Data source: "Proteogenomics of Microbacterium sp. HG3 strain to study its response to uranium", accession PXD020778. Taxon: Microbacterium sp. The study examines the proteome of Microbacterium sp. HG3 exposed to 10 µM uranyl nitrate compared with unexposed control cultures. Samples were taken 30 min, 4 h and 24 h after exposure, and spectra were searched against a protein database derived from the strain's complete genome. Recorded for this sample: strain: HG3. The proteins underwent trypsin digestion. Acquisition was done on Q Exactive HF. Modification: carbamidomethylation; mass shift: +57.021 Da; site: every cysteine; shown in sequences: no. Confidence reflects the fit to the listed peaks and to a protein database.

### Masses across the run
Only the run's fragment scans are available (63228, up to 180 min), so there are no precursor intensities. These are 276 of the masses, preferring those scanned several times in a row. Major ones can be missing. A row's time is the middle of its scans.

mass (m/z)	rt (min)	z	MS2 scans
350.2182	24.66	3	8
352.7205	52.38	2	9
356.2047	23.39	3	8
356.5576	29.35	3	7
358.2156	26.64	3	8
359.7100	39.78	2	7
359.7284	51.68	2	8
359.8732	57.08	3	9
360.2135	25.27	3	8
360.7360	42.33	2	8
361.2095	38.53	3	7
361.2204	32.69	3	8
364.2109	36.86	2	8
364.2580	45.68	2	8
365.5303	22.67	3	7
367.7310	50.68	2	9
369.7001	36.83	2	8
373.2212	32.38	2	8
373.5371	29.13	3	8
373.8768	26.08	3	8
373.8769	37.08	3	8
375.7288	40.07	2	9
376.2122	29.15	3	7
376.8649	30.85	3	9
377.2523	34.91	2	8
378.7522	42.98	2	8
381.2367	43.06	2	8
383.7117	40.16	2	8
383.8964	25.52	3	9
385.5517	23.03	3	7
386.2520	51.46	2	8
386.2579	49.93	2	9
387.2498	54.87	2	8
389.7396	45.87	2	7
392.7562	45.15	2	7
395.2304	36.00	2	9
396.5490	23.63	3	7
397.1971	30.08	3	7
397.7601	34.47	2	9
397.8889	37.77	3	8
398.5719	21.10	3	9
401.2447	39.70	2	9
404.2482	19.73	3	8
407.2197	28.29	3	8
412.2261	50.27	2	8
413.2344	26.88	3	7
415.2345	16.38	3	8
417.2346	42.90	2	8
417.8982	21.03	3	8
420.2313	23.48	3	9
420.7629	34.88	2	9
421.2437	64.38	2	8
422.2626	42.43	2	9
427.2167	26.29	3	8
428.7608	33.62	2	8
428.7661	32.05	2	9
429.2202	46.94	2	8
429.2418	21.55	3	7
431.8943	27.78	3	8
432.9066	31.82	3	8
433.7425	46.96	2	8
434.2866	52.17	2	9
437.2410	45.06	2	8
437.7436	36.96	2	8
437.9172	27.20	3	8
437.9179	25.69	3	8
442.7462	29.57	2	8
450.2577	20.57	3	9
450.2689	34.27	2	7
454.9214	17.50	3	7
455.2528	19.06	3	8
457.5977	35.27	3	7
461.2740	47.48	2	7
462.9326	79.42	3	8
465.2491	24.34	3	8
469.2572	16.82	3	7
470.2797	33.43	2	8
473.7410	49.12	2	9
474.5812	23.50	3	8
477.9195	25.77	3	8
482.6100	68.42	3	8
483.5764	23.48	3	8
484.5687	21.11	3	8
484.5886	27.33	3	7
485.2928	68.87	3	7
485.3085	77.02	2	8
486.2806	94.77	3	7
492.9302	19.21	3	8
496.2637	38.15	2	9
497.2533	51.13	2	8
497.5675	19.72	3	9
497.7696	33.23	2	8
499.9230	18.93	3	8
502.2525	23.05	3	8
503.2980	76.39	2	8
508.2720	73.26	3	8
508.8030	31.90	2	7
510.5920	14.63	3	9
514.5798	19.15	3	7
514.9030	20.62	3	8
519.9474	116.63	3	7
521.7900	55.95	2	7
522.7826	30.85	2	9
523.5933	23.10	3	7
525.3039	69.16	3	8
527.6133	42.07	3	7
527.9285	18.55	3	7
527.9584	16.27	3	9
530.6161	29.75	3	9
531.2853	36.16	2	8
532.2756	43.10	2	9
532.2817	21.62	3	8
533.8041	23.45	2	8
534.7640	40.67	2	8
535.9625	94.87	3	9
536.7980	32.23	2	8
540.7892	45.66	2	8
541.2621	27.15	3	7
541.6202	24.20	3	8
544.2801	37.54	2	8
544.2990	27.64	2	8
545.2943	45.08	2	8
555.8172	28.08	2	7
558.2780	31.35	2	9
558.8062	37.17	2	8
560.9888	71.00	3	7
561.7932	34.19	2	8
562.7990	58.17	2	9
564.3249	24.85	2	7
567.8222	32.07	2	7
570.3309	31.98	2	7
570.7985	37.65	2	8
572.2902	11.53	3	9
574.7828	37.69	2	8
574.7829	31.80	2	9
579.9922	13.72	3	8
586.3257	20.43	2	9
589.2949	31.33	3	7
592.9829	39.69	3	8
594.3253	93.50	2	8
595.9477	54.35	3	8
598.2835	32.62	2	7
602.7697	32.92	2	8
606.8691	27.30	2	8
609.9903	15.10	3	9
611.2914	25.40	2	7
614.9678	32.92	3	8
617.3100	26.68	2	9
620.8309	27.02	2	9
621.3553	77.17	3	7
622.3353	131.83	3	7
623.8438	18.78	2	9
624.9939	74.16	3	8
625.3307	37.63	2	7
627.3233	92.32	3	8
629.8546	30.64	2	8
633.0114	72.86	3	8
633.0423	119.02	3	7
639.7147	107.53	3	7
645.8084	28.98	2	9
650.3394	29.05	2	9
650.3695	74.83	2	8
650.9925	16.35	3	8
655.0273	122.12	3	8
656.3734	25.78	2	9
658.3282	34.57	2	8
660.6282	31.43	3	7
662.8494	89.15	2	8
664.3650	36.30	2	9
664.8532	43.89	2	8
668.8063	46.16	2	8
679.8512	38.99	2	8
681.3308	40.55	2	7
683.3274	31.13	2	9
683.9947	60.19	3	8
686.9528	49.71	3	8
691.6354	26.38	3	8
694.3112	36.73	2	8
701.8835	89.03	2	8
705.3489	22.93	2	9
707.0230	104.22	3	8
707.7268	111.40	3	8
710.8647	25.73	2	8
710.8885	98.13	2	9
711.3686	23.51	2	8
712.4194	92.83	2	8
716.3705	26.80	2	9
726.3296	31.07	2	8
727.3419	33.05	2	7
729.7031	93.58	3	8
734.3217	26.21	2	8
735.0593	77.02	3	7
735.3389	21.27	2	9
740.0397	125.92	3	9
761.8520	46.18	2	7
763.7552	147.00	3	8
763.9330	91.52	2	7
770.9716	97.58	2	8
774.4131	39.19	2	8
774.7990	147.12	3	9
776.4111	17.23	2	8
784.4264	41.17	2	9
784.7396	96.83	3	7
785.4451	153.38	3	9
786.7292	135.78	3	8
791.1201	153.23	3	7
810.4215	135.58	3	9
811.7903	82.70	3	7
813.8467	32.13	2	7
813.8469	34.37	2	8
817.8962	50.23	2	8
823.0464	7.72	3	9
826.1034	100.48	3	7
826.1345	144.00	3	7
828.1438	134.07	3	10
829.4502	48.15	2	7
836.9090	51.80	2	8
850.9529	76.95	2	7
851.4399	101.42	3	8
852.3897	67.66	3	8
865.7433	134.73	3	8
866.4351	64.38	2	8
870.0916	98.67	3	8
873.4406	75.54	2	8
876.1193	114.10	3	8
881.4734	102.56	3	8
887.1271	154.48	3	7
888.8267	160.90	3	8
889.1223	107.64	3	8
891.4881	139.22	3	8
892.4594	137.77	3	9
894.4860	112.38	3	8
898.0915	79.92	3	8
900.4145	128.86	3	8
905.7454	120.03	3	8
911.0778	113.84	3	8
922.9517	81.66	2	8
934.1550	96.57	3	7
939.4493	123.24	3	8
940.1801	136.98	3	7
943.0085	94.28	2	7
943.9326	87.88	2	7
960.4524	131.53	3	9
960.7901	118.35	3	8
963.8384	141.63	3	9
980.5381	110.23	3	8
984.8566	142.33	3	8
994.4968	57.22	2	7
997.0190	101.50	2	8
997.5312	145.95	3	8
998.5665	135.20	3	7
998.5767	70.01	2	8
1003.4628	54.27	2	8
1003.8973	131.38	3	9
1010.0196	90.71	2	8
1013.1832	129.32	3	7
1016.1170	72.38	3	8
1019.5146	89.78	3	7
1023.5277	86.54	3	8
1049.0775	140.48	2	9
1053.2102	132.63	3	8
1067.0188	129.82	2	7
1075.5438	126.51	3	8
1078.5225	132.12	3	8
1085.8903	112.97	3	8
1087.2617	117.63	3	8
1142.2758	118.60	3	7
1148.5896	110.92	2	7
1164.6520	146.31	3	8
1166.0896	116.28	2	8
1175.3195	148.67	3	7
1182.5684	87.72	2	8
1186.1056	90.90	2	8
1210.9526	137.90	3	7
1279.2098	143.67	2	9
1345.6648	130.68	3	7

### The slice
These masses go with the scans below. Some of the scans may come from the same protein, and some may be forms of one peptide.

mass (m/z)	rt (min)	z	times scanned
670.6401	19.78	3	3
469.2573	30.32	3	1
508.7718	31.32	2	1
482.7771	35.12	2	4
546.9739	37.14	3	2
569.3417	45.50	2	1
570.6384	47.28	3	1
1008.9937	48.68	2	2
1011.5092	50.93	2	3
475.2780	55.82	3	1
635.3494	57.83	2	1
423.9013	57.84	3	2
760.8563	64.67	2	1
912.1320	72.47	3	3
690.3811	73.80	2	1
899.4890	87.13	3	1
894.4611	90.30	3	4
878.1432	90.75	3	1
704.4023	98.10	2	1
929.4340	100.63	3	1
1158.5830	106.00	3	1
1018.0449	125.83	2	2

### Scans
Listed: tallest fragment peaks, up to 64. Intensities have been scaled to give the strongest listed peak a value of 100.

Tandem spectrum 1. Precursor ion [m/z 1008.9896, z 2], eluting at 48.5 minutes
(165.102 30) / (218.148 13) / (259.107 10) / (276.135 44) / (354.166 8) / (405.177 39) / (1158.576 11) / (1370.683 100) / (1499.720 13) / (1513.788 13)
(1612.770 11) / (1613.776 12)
Fragment matches:
* 218.15 = y2 +AK
* 1158.58 = y10
* 1370.68 = y12 +PD
* 1499.72 = y13 +E
* 1612.77 = y14 +L
* 276.14 = b2 +FQ
* 405.18 = b3 +E
* 259.11 = b2-NH3
* 1613.78 = y14 13C
Putative peptide: FQELEPDENPRAELMAK (0.90)
Protein: DnaJ domain-containing protein (F6W70_00845, A0AAD3X2F8, Microbacterium maritypicum)

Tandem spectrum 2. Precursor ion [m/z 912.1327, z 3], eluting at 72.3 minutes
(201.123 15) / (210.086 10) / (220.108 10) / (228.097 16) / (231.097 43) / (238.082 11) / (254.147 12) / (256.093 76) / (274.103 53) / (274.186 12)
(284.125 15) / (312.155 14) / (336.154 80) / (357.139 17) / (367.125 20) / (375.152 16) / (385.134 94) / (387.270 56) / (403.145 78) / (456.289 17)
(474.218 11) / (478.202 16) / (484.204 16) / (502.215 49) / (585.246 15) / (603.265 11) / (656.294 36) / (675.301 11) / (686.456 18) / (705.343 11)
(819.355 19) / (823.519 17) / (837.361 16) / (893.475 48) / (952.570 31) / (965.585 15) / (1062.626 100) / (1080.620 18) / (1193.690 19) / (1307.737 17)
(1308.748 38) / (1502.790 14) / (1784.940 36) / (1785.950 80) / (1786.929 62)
Fragment matches: -
Putative peptide: unassigned

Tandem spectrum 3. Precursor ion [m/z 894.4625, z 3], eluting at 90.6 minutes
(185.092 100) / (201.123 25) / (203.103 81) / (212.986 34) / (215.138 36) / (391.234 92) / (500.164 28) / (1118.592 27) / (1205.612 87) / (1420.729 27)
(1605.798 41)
Fragment matches:
* 391.23 = y3 +PFK
* 1118.59 = y10
* 1205.61 = y11 +S
* 1605.80 = y15
* 203.10 = b2 +TT
* 185.09 = b2-H2O
* 201.12 = internal VT
* 215.14 = internal TL
Putative peptide: TTLDFVTAVQGETISLQGEDGKPFK (0.60) or other (0.40)
Protein: DnaJ domain-containing protein (F6W70_00845, A0AAD3X2F8, Microbacterium maritypicum), if the peptide is right

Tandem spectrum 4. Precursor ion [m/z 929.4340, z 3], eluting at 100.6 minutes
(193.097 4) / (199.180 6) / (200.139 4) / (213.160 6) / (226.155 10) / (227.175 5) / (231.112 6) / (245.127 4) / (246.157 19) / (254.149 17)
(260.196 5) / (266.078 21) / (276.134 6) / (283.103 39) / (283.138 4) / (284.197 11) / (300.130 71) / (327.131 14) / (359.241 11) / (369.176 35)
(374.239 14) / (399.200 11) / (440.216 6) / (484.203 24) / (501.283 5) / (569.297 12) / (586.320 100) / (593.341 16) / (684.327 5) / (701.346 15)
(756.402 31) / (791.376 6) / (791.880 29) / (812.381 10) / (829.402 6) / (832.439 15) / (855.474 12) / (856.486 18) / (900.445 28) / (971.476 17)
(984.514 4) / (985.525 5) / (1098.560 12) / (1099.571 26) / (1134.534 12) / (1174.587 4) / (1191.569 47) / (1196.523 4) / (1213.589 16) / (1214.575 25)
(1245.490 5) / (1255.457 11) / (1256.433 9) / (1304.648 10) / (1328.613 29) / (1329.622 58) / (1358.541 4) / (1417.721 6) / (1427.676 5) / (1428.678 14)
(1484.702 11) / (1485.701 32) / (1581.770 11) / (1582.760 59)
Fragment matches: -
Putative peptide: no peptide assigned

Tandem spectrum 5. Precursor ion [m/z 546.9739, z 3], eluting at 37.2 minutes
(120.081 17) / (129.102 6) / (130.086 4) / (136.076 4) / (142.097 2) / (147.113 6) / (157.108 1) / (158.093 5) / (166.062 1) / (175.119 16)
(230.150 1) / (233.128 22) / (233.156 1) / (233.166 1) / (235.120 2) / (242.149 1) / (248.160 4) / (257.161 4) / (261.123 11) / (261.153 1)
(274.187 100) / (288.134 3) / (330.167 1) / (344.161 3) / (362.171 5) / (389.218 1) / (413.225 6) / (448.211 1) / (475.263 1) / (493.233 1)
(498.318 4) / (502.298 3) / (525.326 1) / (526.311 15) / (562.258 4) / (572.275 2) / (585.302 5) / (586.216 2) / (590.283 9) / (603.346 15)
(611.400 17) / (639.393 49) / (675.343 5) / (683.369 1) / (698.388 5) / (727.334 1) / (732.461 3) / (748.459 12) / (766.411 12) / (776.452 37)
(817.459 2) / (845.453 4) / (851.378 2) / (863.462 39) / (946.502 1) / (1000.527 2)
Fragment matches:
* 175.12 = y1 +R
* 274.19 = y2 +V
* 389.22 = y3 +D
* 502.30 = y4 +L
* 603.35 = y5 +T
* 766.41 = y6 +Y
* 863.46 = y7 +P
* 1000.53 = y8 +H
* 413.23 = b4
* 526.31 = b5 +I
* 639.39 = b6 +L
* 776.45 = b7 +H
* 683.37 = b12++
* 157.11 = y1-H2O
* 158.09 = y1-NH3
* 257.16 = y2-NH3
* 845.45 = y7-H2O
* 498.32 = a5
* 611.40 = a6
* 748.46 = a7
* 233.13 = internal PY-CO
* 235.12 = internal HP
* 261.12 = internal PY
* 330.17 = internal TLD
* 344.16 = internal PYT-H2O
* 362.17 = internal PYT
* 493.23 = internal YTLD
* 590.28 = internal PYTLD
* 136.08 = Y immonium
Putative peptide: RANAILHPYTLDVR (0.99)

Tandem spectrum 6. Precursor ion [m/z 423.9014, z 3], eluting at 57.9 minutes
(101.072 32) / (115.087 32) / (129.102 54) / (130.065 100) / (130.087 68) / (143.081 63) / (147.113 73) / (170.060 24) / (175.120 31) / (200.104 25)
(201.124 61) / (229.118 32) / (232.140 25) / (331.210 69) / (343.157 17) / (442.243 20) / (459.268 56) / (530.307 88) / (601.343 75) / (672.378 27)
Fragment matches:
* 175.12 = y1 +R
* 232.14 = y2 +G
* 331.21 = y3 +V
* 459.27 = y4 +Q
* 530.31 = y5 +A
* 601.34 = y6 +A
* 672.38 = y7 +A
* 343.16 = b4
* 442.24 = y4-NH3
* 101.07 = a2
* 115.09 = internal AA-CO
* 143.08 = internal AA
* 200.10 = internal AQ
* 201.12 = internal DL-CO
* 229.12 = internal DL
Putative peptide: AGVDLAAAAAQVGR (0.99)
Protein: PadR family transcriptional regulator (PWF71_01240, A0AAJ5VBQ6, Microbacterium maritypicum)

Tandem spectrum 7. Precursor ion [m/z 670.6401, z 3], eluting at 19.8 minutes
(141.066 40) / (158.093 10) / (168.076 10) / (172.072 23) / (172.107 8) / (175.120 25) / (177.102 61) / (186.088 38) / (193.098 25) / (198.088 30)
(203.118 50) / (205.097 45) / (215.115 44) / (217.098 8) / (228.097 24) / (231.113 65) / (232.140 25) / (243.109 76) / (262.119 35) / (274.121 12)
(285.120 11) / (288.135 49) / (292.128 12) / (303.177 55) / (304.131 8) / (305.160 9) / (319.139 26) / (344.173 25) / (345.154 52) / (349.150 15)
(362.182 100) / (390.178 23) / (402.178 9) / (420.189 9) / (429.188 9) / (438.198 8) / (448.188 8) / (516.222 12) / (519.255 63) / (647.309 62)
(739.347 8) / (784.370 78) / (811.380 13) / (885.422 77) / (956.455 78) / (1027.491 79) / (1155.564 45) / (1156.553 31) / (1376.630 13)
Fragment matches:
* 175.12 = y1 +R
* 232.14 = y2 +G
* 303.18 = y3 +A
* 519.26 = y5 +SE
* 647.31 = y6 +Q
* 784.37 = y7 +H
* 885.42 = y8 +T
* 956.46 = y9 +A
* 1027.49 = y10 +A
* 1155.56 = y11 +Q
* 186.09 = b3 +GAG
* 243.11 = b4 +G
* 390.18 = b5 +F
* 215.12 = y2-NH3
* 168.08 = b3-H2O
* 429.19 = b6-H2O
* 516.22 = b7-H2O
* 158.09 = a3
* 362.18 = a5
* 177.10 = internal GF-CO
* 205.10 = internal GF
* 262.12 = internal GGF
* 292.13 = internal YQ
* 319.14 = internal GGFG
* 349.15 = internal GYQ
* 420.19 = internal GYQA
Putative peptide: GAGGFGSTGYQAATHQSEAGR (0.99)

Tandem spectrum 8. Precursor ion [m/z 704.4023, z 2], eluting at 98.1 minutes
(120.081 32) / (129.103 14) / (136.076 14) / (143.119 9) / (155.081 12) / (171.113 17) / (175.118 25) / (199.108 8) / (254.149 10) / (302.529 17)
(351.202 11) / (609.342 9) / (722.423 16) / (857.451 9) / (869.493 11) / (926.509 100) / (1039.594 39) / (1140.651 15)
Fragment matches:
* 175.12 = y1 +R
* 609.34 = y5
* 722.42 = y6 +L
* 869.49 = y7 +F
* 926.51 = y8 +G
* 1039.59 = y9 +L
* 1140.65 = y10 +T
* 171.11 = b2 +IG
* 351.20 = b4-H2O
* 143.12 = a2
* 155.08 = internal GP
* 199.11 = internal PT
* 120.08 = F immonium
* 136.08 = Y immonium
Putative peptide: IGPTLGFLTYGLR (0.99)

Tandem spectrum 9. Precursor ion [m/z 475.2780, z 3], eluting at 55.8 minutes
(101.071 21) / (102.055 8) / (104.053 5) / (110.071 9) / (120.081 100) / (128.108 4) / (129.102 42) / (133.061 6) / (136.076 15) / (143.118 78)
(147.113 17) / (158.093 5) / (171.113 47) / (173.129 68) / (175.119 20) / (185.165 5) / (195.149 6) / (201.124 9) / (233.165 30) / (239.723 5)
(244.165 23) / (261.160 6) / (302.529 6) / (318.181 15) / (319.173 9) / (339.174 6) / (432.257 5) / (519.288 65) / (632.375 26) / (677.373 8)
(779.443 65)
Fragment matches: -
Putative peptide: unknown

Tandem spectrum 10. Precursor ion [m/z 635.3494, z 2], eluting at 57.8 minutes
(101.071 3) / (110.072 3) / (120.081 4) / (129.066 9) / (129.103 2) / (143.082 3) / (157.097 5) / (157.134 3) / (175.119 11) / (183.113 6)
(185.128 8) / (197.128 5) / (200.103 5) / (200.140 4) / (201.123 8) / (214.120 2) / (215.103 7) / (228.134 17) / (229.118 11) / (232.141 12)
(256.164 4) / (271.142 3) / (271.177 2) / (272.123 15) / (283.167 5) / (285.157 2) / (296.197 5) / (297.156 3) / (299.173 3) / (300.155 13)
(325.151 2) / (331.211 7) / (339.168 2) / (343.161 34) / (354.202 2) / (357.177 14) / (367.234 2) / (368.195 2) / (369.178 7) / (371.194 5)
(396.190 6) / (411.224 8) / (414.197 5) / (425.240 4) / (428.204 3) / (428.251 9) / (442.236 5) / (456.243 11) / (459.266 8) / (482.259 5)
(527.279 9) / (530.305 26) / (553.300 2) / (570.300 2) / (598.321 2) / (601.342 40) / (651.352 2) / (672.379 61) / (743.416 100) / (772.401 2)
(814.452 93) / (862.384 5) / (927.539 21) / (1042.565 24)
Same neutral mass as scan 6, at another charge and at about the same time. The peaks in common include scan 6's b4, y1, y2, y3, y4, y5, y6 and y7.
Fragment matches:
* 175.12 = y1 +R
* 232.14 = y2 +G
* 331.21 = y3 +V
* 459.27 = y4 +Q
* 530.31 = y5 +A
* 601.34 = y6 +A
* 672.38 = y7 +A
* 743.42 = y8 +A
* 814.45 = y9 +A
* 927.54 = y10 +L
* 1042.57 = y11 +D
* 129.07 = b2 +AG
* 228.13 = b3 +V
* 343.16 = b4 +D
* 456.24 = b5 +L
* 527.28 = b6 +A
* 598.32 = b7 +A
* 442.24 = y4-NH3
* 325.15 = b4-H2O
* 651.35 = b8-H2O
* 101.07 = a2
* 200.14 = a3
* 428.25 = a5
* 129.10 = internal GV-CO
* 143.08 = internal AA
* 157.10 = internal GV
* 157.13 = internal LA-CO
* 185.13 = internal LA
* 200.10 = internal AQ
* 201.12 = internal DL-CO
* 214.12 = internal AAA
* 215.10 = internal VD
* 229.12 = internal DL
* 256.16 = internal LAA
* 271.14 = internal AAQ
* 272.12 = internal GVD
* 285.16 = internal QVG
* 299.17 = internal AQV
* 300.16 = internal DLA
* 371.19 = internal DLAA
Putative peptide: AGVDLAAAAAQVGR (0.99)
Protein: PadR family transcriptional regulator (PWF71_01240, A0AAJ5VBQ6, Microbacterium maritypicum)

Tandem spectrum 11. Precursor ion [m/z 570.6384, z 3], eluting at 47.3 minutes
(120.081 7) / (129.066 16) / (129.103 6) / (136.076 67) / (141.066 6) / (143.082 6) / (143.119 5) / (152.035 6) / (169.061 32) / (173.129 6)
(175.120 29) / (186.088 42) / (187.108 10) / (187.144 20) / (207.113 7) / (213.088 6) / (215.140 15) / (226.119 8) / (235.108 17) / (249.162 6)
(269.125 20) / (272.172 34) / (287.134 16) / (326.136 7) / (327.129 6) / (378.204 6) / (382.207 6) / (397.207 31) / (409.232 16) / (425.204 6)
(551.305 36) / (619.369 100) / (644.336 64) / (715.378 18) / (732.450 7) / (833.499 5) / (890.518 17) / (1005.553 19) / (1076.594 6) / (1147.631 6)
Fragment matches:
* 175.12 = y1 +R
* 272.17 = y2 +P
* 409.23 = y3 +H
* 619.37 = y5 +PL
* 732.45 = y6 +I
* 833.50 = y7 +T
* 890.52 = y8 +G
* 1005.55 = y9 +D
* 1076.59 = y10 +A
* 1147.63 = y11 +A
* 186.09 = b2 +GQ
* 287.13 = b3 +T
* 169.06 = b2-NH3
* 269.13 = b3-H2O
* 382.21 = b4-H2O
* 143.08 = internal AA
* 187.14 = internal TL-CO
* 207.11 = internal YA-CO
* 215.14 = internal TL
* 235.11 = internal YA
* 378.20 = internal TLY
* 136.08 = Y immonium
Putative peptide: GQTLYAADGTIPLHPR (0.99)

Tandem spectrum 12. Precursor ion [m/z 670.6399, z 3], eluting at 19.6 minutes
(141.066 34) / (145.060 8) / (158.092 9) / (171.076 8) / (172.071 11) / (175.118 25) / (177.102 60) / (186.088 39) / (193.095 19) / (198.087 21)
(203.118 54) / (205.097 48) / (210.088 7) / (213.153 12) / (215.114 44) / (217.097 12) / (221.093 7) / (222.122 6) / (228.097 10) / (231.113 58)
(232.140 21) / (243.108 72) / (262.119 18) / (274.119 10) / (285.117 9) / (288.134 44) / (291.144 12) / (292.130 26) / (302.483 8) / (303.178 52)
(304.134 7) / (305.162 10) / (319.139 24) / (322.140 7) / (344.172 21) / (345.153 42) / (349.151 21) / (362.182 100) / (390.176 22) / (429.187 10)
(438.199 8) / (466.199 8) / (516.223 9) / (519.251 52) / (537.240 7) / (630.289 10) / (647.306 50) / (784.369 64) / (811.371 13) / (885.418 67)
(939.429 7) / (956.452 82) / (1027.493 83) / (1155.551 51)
The same precursor as scan 7 and at about the same time. The peaks in common include scan 7's y3, y5, y6, y7, y8, y9, y10 and y11.
Fragment matches:
* 175.12 = y1 +R
* 232.14 = y2 +G
* 303.18 = y3 +A
* 519.25 = y5 +SE
* 647.31 = y6 +Q
* 784.37 = y7 +H
* 885.42 = y8 +T
* 956.45 = y9 +A
* 1027.49 = y10 +A
* 1155.55 = y11 +Q
* 186.09 = b3 +GAG
* 243.11 = b4 +G
* 390.18 = b5 +F
* 215.11 = y2-NH3
* 630.29 = y6-NH3
* 939.43 = y9-NH3
* 429.19 = b6-H2O
* 516.22 = b7-H2O
* 158.09 = a3
* 362.18 = a5
* 145.06 = internal GS
* 177.10 = internal GF-CO
* 193.10 = internal GY-CO
* 205.10 = internal GF
* 221.09 = internal GY
* 262.12 = internal GGF
* 292.13 = internal YQ
* 319.14 = internal GGFG
* 322.14 = internal TGY
* 349.15 = internal GYQ
Putative peptide: GAGGFGSTGYQAATHQSEAGR (0.99)

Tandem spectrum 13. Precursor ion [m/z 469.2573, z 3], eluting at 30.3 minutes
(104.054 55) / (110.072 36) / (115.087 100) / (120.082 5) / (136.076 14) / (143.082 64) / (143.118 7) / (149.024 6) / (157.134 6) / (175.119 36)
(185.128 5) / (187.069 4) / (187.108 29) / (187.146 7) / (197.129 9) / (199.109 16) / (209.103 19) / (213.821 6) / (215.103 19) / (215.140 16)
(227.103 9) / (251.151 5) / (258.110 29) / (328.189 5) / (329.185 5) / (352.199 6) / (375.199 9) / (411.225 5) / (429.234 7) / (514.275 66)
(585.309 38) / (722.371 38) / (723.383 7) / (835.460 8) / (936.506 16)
Fragment matches:
* 175.12 = y1 +R
* 514.28 = y5
* 585.31 = y6 +A
* 722.37 = y7 +H
* 835.46 = y8 +L
* 936.51 = y9 +T
* 143.08 = b2 +AA
* 258.11 = b3 +D
* 411.23 = b8++
* 115.09 = a2
* 187.11 = internal DV-CO
* 187.15 = internal IT-CO
* 197.13 = internal IT-H2O
* 209.10 = internal HA
* 215.10 = internal DV
* 215.14 = internal IT
* 251.15 = internal LH
* 328.19 = internal DVI
* 352.20 = internal TLH
* 429.23 = internal DVIT
* 110.07 = H immonium
Putative peptide: AADVITLHAPGGQR (0.99)

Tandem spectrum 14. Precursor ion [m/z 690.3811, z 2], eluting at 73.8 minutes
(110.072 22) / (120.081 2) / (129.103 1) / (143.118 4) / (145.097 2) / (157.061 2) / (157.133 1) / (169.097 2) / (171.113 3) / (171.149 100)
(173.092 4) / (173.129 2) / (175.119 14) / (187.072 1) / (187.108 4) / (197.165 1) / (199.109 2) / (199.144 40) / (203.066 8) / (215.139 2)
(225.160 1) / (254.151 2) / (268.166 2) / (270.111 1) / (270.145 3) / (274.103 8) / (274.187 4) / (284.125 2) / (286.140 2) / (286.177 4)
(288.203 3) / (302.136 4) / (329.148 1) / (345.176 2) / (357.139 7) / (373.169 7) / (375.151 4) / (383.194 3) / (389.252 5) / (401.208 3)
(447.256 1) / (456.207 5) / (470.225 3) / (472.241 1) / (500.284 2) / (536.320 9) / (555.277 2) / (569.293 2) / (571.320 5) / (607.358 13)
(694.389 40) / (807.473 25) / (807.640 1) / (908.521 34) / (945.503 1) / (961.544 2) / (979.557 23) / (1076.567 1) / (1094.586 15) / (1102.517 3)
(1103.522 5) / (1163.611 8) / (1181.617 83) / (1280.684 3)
Fragment matches:
* 175.12 = y1 +R
* 288.20 = y2 +L
* 389.25 = y3 +T
* 536.32 = y4 +F
* 607.36 = y5 +A
* 694.39 = y6 +S
* 807.47 = y7 +L
* 908.52 = y8 +T
* 979.56 = y9 +A
* 1094.59 = y10 +D
* 1181.62 = y11 +S
* 1280.68 = y12 +V
* 199.14 = b2 +VV
* 286.18 = b3 +S
* 472.24 = b5 +DA
* 961.54 = y9-H2O
* 1076.57 = y10-H2O
* 1163.61 = y11-H2O
* 268.17 = b3-H2O
* 383.19 = b4-H2O
* 555.28 = b6-H2O
* 171.15 = a2
* 145.10 = internal AT-CO
* 169.10 = internal VS-H2O
* 173.09 = internal AT
* 187.07 = internal DA
* 187.11 = internal VS
* 203.07 = internal SD
* 215.14 = internal TL
* 274.10 = internal SDA
* 284.13 = internal VSD-H2O
* 302.14 = internal VSD
* 373.17 = internal VSDA
* 375.15 = internal SDAT
* 120.08 = F immonium
Putative peptide: VVSDATLSAFTLR (0.99)

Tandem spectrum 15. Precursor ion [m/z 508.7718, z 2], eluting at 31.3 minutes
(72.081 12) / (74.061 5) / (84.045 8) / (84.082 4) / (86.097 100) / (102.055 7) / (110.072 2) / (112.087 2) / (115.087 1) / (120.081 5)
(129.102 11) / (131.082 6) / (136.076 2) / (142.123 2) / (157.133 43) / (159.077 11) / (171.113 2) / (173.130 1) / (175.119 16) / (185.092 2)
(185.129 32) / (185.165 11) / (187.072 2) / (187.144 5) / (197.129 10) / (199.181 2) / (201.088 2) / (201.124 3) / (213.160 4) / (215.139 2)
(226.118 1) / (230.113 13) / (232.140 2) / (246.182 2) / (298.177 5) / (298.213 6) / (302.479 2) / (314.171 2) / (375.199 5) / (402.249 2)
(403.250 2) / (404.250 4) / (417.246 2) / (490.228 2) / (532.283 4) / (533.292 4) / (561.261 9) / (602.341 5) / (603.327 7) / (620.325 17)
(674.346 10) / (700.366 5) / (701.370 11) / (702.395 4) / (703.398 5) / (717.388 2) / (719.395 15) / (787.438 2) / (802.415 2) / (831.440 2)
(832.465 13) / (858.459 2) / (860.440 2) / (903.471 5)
Fragment matches:
* 175.12 = y1 +R
* 375.20 = y3 +AE
* 490.23 = y4 +D
* 561.26 = y5 +A
* 674.35 = y6 +L
* 787.44 = y7 +L
* 858.46 = y8 +A
* 159.08 = b2 +SA
* 230.11 = b3 +A
* 131.08 = a2
* 84.05 = E-H2O immonium
* 86.10 = L/I immonium
* 102.06 = E immonium
* 112.09 = R-NH3 immonium
Putative peptide: SAALLADAER (0.99)
Another precursor seems to contribute: ALIVSEGTVK (2+), giving b2 185.13, y2 246.18, b3 298.21, y4 404.25, y5 533.29, y6 620.33, y7 719.40

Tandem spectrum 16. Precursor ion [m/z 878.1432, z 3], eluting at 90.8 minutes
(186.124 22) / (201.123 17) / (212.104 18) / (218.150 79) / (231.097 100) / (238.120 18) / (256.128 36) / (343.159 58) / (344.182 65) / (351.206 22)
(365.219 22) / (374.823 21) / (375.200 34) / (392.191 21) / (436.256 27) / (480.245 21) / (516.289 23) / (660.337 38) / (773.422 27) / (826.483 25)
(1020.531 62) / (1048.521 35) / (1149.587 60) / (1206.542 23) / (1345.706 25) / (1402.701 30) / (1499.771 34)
Fragment matches: -
Putative peptide: not identified

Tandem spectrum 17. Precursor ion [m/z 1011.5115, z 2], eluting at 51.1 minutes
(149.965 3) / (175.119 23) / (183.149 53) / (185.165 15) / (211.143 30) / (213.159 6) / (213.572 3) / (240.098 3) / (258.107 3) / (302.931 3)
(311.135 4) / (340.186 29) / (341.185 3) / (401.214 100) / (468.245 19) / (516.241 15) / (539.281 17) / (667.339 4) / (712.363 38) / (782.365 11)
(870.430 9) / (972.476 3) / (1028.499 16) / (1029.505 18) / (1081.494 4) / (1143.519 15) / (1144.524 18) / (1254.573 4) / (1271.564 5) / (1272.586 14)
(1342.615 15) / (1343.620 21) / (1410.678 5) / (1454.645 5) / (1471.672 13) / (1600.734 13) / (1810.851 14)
Fragment matches:
* 175.12 = y1 +R
* 401.21 = y3 +PE
* 516.24 = y4 +D
* 712.36 = y6 +PV
* 870.43 = y8 +GT
* 1028.50 = y10 +GT
* 1143.52 = y11 +D
* 1271.56 = y12 +Q
* 1342.62 = y13 +A
* 213.16 = b2 +LV
* 1254.57 = y12-NH3
* 185.17 = a2
* 183.15 = internal PI-CO
* 211.14 = internal PI
* 240.10 = internal EQ-H2O
* 258.11 = internal EQ
* 340.19 = internal PIE
* 468.25 = internal PIEQ
* 539.28 = internal PIEQA
* 667.34 = internal PIEQAQ
* 1029.51 = y10 13C
* 1144.52 = y11 13C
* 1343.62 = y13 13C
Putative peptide: LVPIEQAQDGTGTPVDPER (0.98)

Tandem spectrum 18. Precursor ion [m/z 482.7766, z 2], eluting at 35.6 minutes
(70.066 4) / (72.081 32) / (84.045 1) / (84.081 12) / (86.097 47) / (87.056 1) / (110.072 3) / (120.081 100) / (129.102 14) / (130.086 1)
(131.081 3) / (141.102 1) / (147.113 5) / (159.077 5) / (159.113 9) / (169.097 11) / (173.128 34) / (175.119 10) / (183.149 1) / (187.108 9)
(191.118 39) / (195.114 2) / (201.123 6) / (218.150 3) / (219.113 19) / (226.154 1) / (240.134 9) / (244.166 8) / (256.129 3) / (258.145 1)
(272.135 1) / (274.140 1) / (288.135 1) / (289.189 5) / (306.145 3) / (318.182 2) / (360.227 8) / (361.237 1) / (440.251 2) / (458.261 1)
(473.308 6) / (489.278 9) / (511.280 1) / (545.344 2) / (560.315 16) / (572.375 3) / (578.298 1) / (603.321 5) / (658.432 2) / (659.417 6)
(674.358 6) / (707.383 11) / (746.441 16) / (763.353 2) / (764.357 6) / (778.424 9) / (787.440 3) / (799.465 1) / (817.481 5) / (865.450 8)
Fragment matches:
* 147.11 = y1 +K
* 218.15 = y2 +A
* 289.19 = y3 +A
* 360.23 = y4 +A
* 473.31 = y5 +L
* 572.38 = y6 +V
* 746.44 = y8 +SS
* 817.48 = y9 +A
* 219.11 = b2 +FA
* 306.15 = b3 +S
* 129.10 = y1-H2O
* 130.09 = y1-NH3
* 201.12 = y2-NH3
* 799.47 = y9-H2O
* 288.14 = b3-H2O
* 191.12 = a2
* 131.08 = internal AS-CO
* 159.08 = internal AS
* 159.11 = internal SV-CO
* 169.10 = internal SV-H2O
* 187.11 = internal SV
* 256.13 = internal SSV-H2O
* 274.14 = internal SSV
* 72.08 = V immonium
* 84.08 = K-NH3 immonium
* 86.10 = L/I immonium
* 120.08 = F immonium
Putative peptide: FASSVLAAAK (0.99)
Another precursor seems to contribute: KVFGIILAGGEGKR (3+), giving y1 175.12, y4 489.28, b5 545.34, y6 603.32, b6 658.43, y7 674.36, y8 787.44

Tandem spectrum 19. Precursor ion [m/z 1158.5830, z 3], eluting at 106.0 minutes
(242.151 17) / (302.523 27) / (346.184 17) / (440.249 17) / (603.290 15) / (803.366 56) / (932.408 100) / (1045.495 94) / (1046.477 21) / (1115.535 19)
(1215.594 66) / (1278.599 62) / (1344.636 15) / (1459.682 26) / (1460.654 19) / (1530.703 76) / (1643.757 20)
Fragment matches:
* 346.18 = y3 +NGR
* 603.29 = y5 +EQ
* 803.37 = y7 +AE
* 932.41 = y8 +E
* 1045.50 = y9 +I
* 1215.59 = y11 +GL
* 1344.64 = y12 +E
* 1459.68 = y13 +D
* 1530.70 = y14 +A
* 1643.76 = y15 +L
* 1115.54 = b12
* 1278.60 = b13 +Y
* 242.15 = internal LQ
* 440.25 = internal PTLQ
Putative peptide: SGGTWKPSAGSVYPTLQLLADEGLIEAEEQNGR (0.90)
Protein: PadR family transcriptional regulator (PWF71_01240, A0AAJ5VBQ6, Microbacterium maritypicum)

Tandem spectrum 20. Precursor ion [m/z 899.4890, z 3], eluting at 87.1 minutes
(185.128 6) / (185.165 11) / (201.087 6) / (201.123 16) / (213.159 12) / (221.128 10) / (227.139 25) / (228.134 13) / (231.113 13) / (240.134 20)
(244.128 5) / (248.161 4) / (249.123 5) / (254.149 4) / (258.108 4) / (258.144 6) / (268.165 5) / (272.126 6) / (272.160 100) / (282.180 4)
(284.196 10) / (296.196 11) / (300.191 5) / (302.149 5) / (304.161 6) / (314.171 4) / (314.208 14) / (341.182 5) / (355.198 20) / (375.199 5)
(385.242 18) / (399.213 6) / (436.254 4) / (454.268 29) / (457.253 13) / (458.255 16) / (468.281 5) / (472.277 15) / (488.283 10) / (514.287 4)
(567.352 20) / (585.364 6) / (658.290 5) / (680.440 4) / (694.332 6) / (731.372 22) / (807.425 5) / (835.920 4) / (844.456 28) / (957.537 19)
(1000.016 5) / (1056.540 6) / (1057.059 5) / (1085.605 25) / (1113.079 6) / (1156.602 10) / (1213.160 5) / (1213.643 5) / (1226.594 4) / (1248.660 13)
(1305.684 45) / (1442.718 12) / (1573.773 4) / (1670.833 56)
Fragment matches:
* 304.16 = y2 +ER
* 375.20 = y3 +A
* 488.28 = y4 +I
* 731.37 = y6 +NE
* 844.46 = y7 +I
* 957.54 = y8 +I
* 1085.61 = y9 +Q
* 1248.66 = y10 +Y
* 1305.68 = y11 +G
* 1442.72 = y12 +H
* 1573.77 = y13 +M
* 1670.83 = y14 +P
* 835.92 = y14++
* 1000.02 = y17++ +AEK
* 1056.54 = y18++ +L
* 1113.08 = y19++ +L
* 1156.60 = y20++ +S
* 1213.16 = y21++ +L
* 272.16 = b3 +TAV
* 385.24 = b4 +L
* 472.28 = b5 +S
* 585.36 = b6 +L
* 254.15 = b3-H2O
* 454.27 = b5-H2O
* 567.35 = b6-H2O
* 680.44 = b7-H2O
* 185.13 = internal LA
* 185.17 = internal VL-CO
* 201.09 = internal AE
* 201.12 = internal LS
* 213.16 = internal VL
* 228.13 = internal IN
* 240.13 = internal EK-H2O
* 258.14 = internal EK
* 282.18 = internal VLS-H2O
* 284.20 = internal AVL
* 296.20 = internal LSL-H2O
* 300.19 = internal VLS
* 314.17 = internal LAE
* 314.21 = internal LSL
* 355.20 = internal EKP
Putative peptide: TAVLSLLAEKPMHGYQIINEIAER (0.98)
Protein: PadR family transcriptional regulator (PWF71_01240, A0AAJ5VBQ6, Microbacterium maritypicum)

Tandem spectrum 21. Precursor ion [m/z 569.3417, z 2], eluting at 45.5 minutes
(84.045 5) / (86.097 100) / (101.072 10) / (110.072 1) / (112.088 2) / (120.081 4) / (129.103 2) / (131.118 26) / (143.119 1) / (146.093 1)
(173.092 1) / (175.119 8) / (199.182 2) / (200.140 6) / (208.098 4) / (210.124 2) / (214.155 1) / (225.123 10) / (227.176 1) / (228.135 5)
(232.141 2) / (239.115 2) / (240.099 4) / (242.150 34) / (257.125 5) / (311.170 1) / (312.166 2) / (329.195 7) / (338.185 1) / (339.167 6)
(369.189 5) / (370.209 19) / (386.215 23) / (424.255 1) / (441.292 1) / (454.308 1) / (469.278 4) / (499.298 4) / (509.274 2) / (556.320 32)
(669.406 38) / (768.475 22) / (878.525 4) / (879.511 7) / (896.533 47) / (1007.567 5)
Fragment matches:
* 175.12 = y1 +R
* 232.14 = y2 +G
* 329.20 = y3 +P
* 386.22 = y4 +G
* 499.30 = y5 +I
* 556.32 = y6 +G
* 669.41 = y7 +L
* 768.48 = y8 +V
* 896.53 = y9 +Q
* 242.15 = b2 +IQ
* 370.21 = b3 +Q
* 469.28 = b4 +V
* 312.17 = y3-NH3
* 369.19 = y4-NH3
* 879.51 = y9-NH3
* 1007.57 = y10-NH3
* 225.12 = b2-NH3
* 214.16 = a2
* 200.14 = internal QV-CO
* 228.14 = internal QV
* 257.13 = internal QQ
* 84.05 = Q-NH3 immonium
* 86.10 = L/I immonium
* 101.07 = Q immonium
* 112.09 = R-NH3 immonium
Putative peptide: IQQVLGIGPGR (0.99)

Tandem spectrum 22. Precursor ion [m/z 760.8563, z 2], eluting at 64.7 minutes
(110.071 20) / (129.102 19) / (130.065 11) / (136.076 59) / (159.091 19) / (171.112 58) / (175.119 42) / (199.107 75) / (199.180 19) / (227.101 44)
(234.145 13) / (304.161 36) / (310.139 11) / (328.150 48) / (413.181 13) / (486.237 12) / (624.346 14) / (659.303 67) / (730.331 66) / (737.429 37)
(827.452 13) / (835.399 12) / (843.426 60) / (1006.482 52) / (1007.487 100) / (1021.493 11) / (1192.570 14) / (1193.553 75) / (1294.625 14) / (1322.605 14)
Fragment matches: -
Putative peptide: unknown
Part of the spectrum fits: TPEWYLAPEEER (2+), giving y1 175.12, b2 199.11, y2 304.16, b3 328.15, y5 659.30, y7 843.43, y8 1006.48, y9 1192.57

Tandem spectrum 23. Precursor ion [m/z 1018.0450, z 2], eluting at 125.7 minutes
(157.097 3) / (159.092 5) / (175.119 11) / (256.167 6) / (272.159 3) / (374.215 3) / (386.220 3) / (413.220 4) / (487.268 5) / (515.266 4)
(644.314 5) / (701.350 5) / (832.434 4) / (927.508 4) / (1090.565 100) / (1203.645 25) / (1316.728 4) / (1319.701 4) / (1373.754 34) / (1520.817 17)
Fragment matches:
* 175.12 = y1 +R
* 1090.57 = y11
* 1203.65 = y12 +L
* 1316.73 = y13 +L
* 1373.75 = y14 +G
* 1520.82 = y15 +F
* 272.16 = b3 +TGL
* 515.27 = b5 +GW
* 832.43 = b8 +FGL
* 644.31 = b6-H2O
* 927.51 = b9-H2O
* 487.27 = a5
* 256.17 = internal AIA
* 159.09 = W immonium
Putative peptide: TGLGWFGLLPSNAFGAIASR (0.90)

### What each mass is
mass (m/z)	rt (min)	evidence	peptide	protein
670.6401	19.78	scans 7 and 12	GAGGFGSTGYQAATHQSEAGR	-
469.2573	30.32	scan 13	AADVITLHAPGGQR	-
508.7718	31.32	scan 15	SAALLADAER	-
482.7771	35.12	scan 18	FASSVLAAAK	-
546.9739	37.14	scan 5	RANAILHPYTLDVR	-
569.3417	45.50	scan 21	IQQVLGIGPGR	-
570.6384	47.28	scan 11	GQTLYAADGTIPLHPR	-
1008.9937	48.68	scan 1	FQELEPDENPRAELMAK	DnaJ domain-containing protein (A0AAD3X2F8)
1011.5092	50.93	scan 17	LVPIEQAQDGTGTPVDPER	-
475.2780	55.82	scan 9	unassigned	-
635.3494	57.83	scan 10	AGVDLAAAAAQVGR	PadR family transcriptional regulator (A0AAJ5VBQ6)
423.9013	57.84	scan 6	AGVDLAAAAAQVGR	PadR family transcriptional regulator (A0AAJ5VBQ6)
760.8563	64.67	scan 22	unassigned	-
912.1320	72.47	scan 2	unassigned	-
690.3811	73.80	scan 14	VVSDATLSAFTLR	-
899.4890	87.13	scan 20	TAVLSLLAEKPMHGYQIINEIAER	PadR family transcriptional regulator (A0AAJ5VBQ6)
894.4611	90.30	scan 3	TTLDFVTAVQGETISLQGEDGKPFK (uncertain)	DnaJ domain-containing protein (A0AAD3X2F8), if the peptide is right
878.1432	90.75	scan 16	unassigned	-
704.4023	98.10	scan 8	IGPTLGFLTYGLR	-
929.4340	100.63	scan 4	unassigned	-
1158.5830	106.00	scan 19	SGGTWKPSAGSVYPTLQLLADEGLIEAEEQNGR	PadR family transcriptional regulator (A0AAJ5VBQ6)
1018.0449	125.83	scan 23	TGLGWFGLLPSNAFGAIASR	-

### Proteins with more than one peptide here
- Scans 6, 10, 19 and 20: 3 peptides of PadR family transcriptional regulator (PWF71_01240, A0AAJ5VBQ6, Microbacterium maritypicum). These scans cover residues 70-126 and 170-183 of its 211 residues.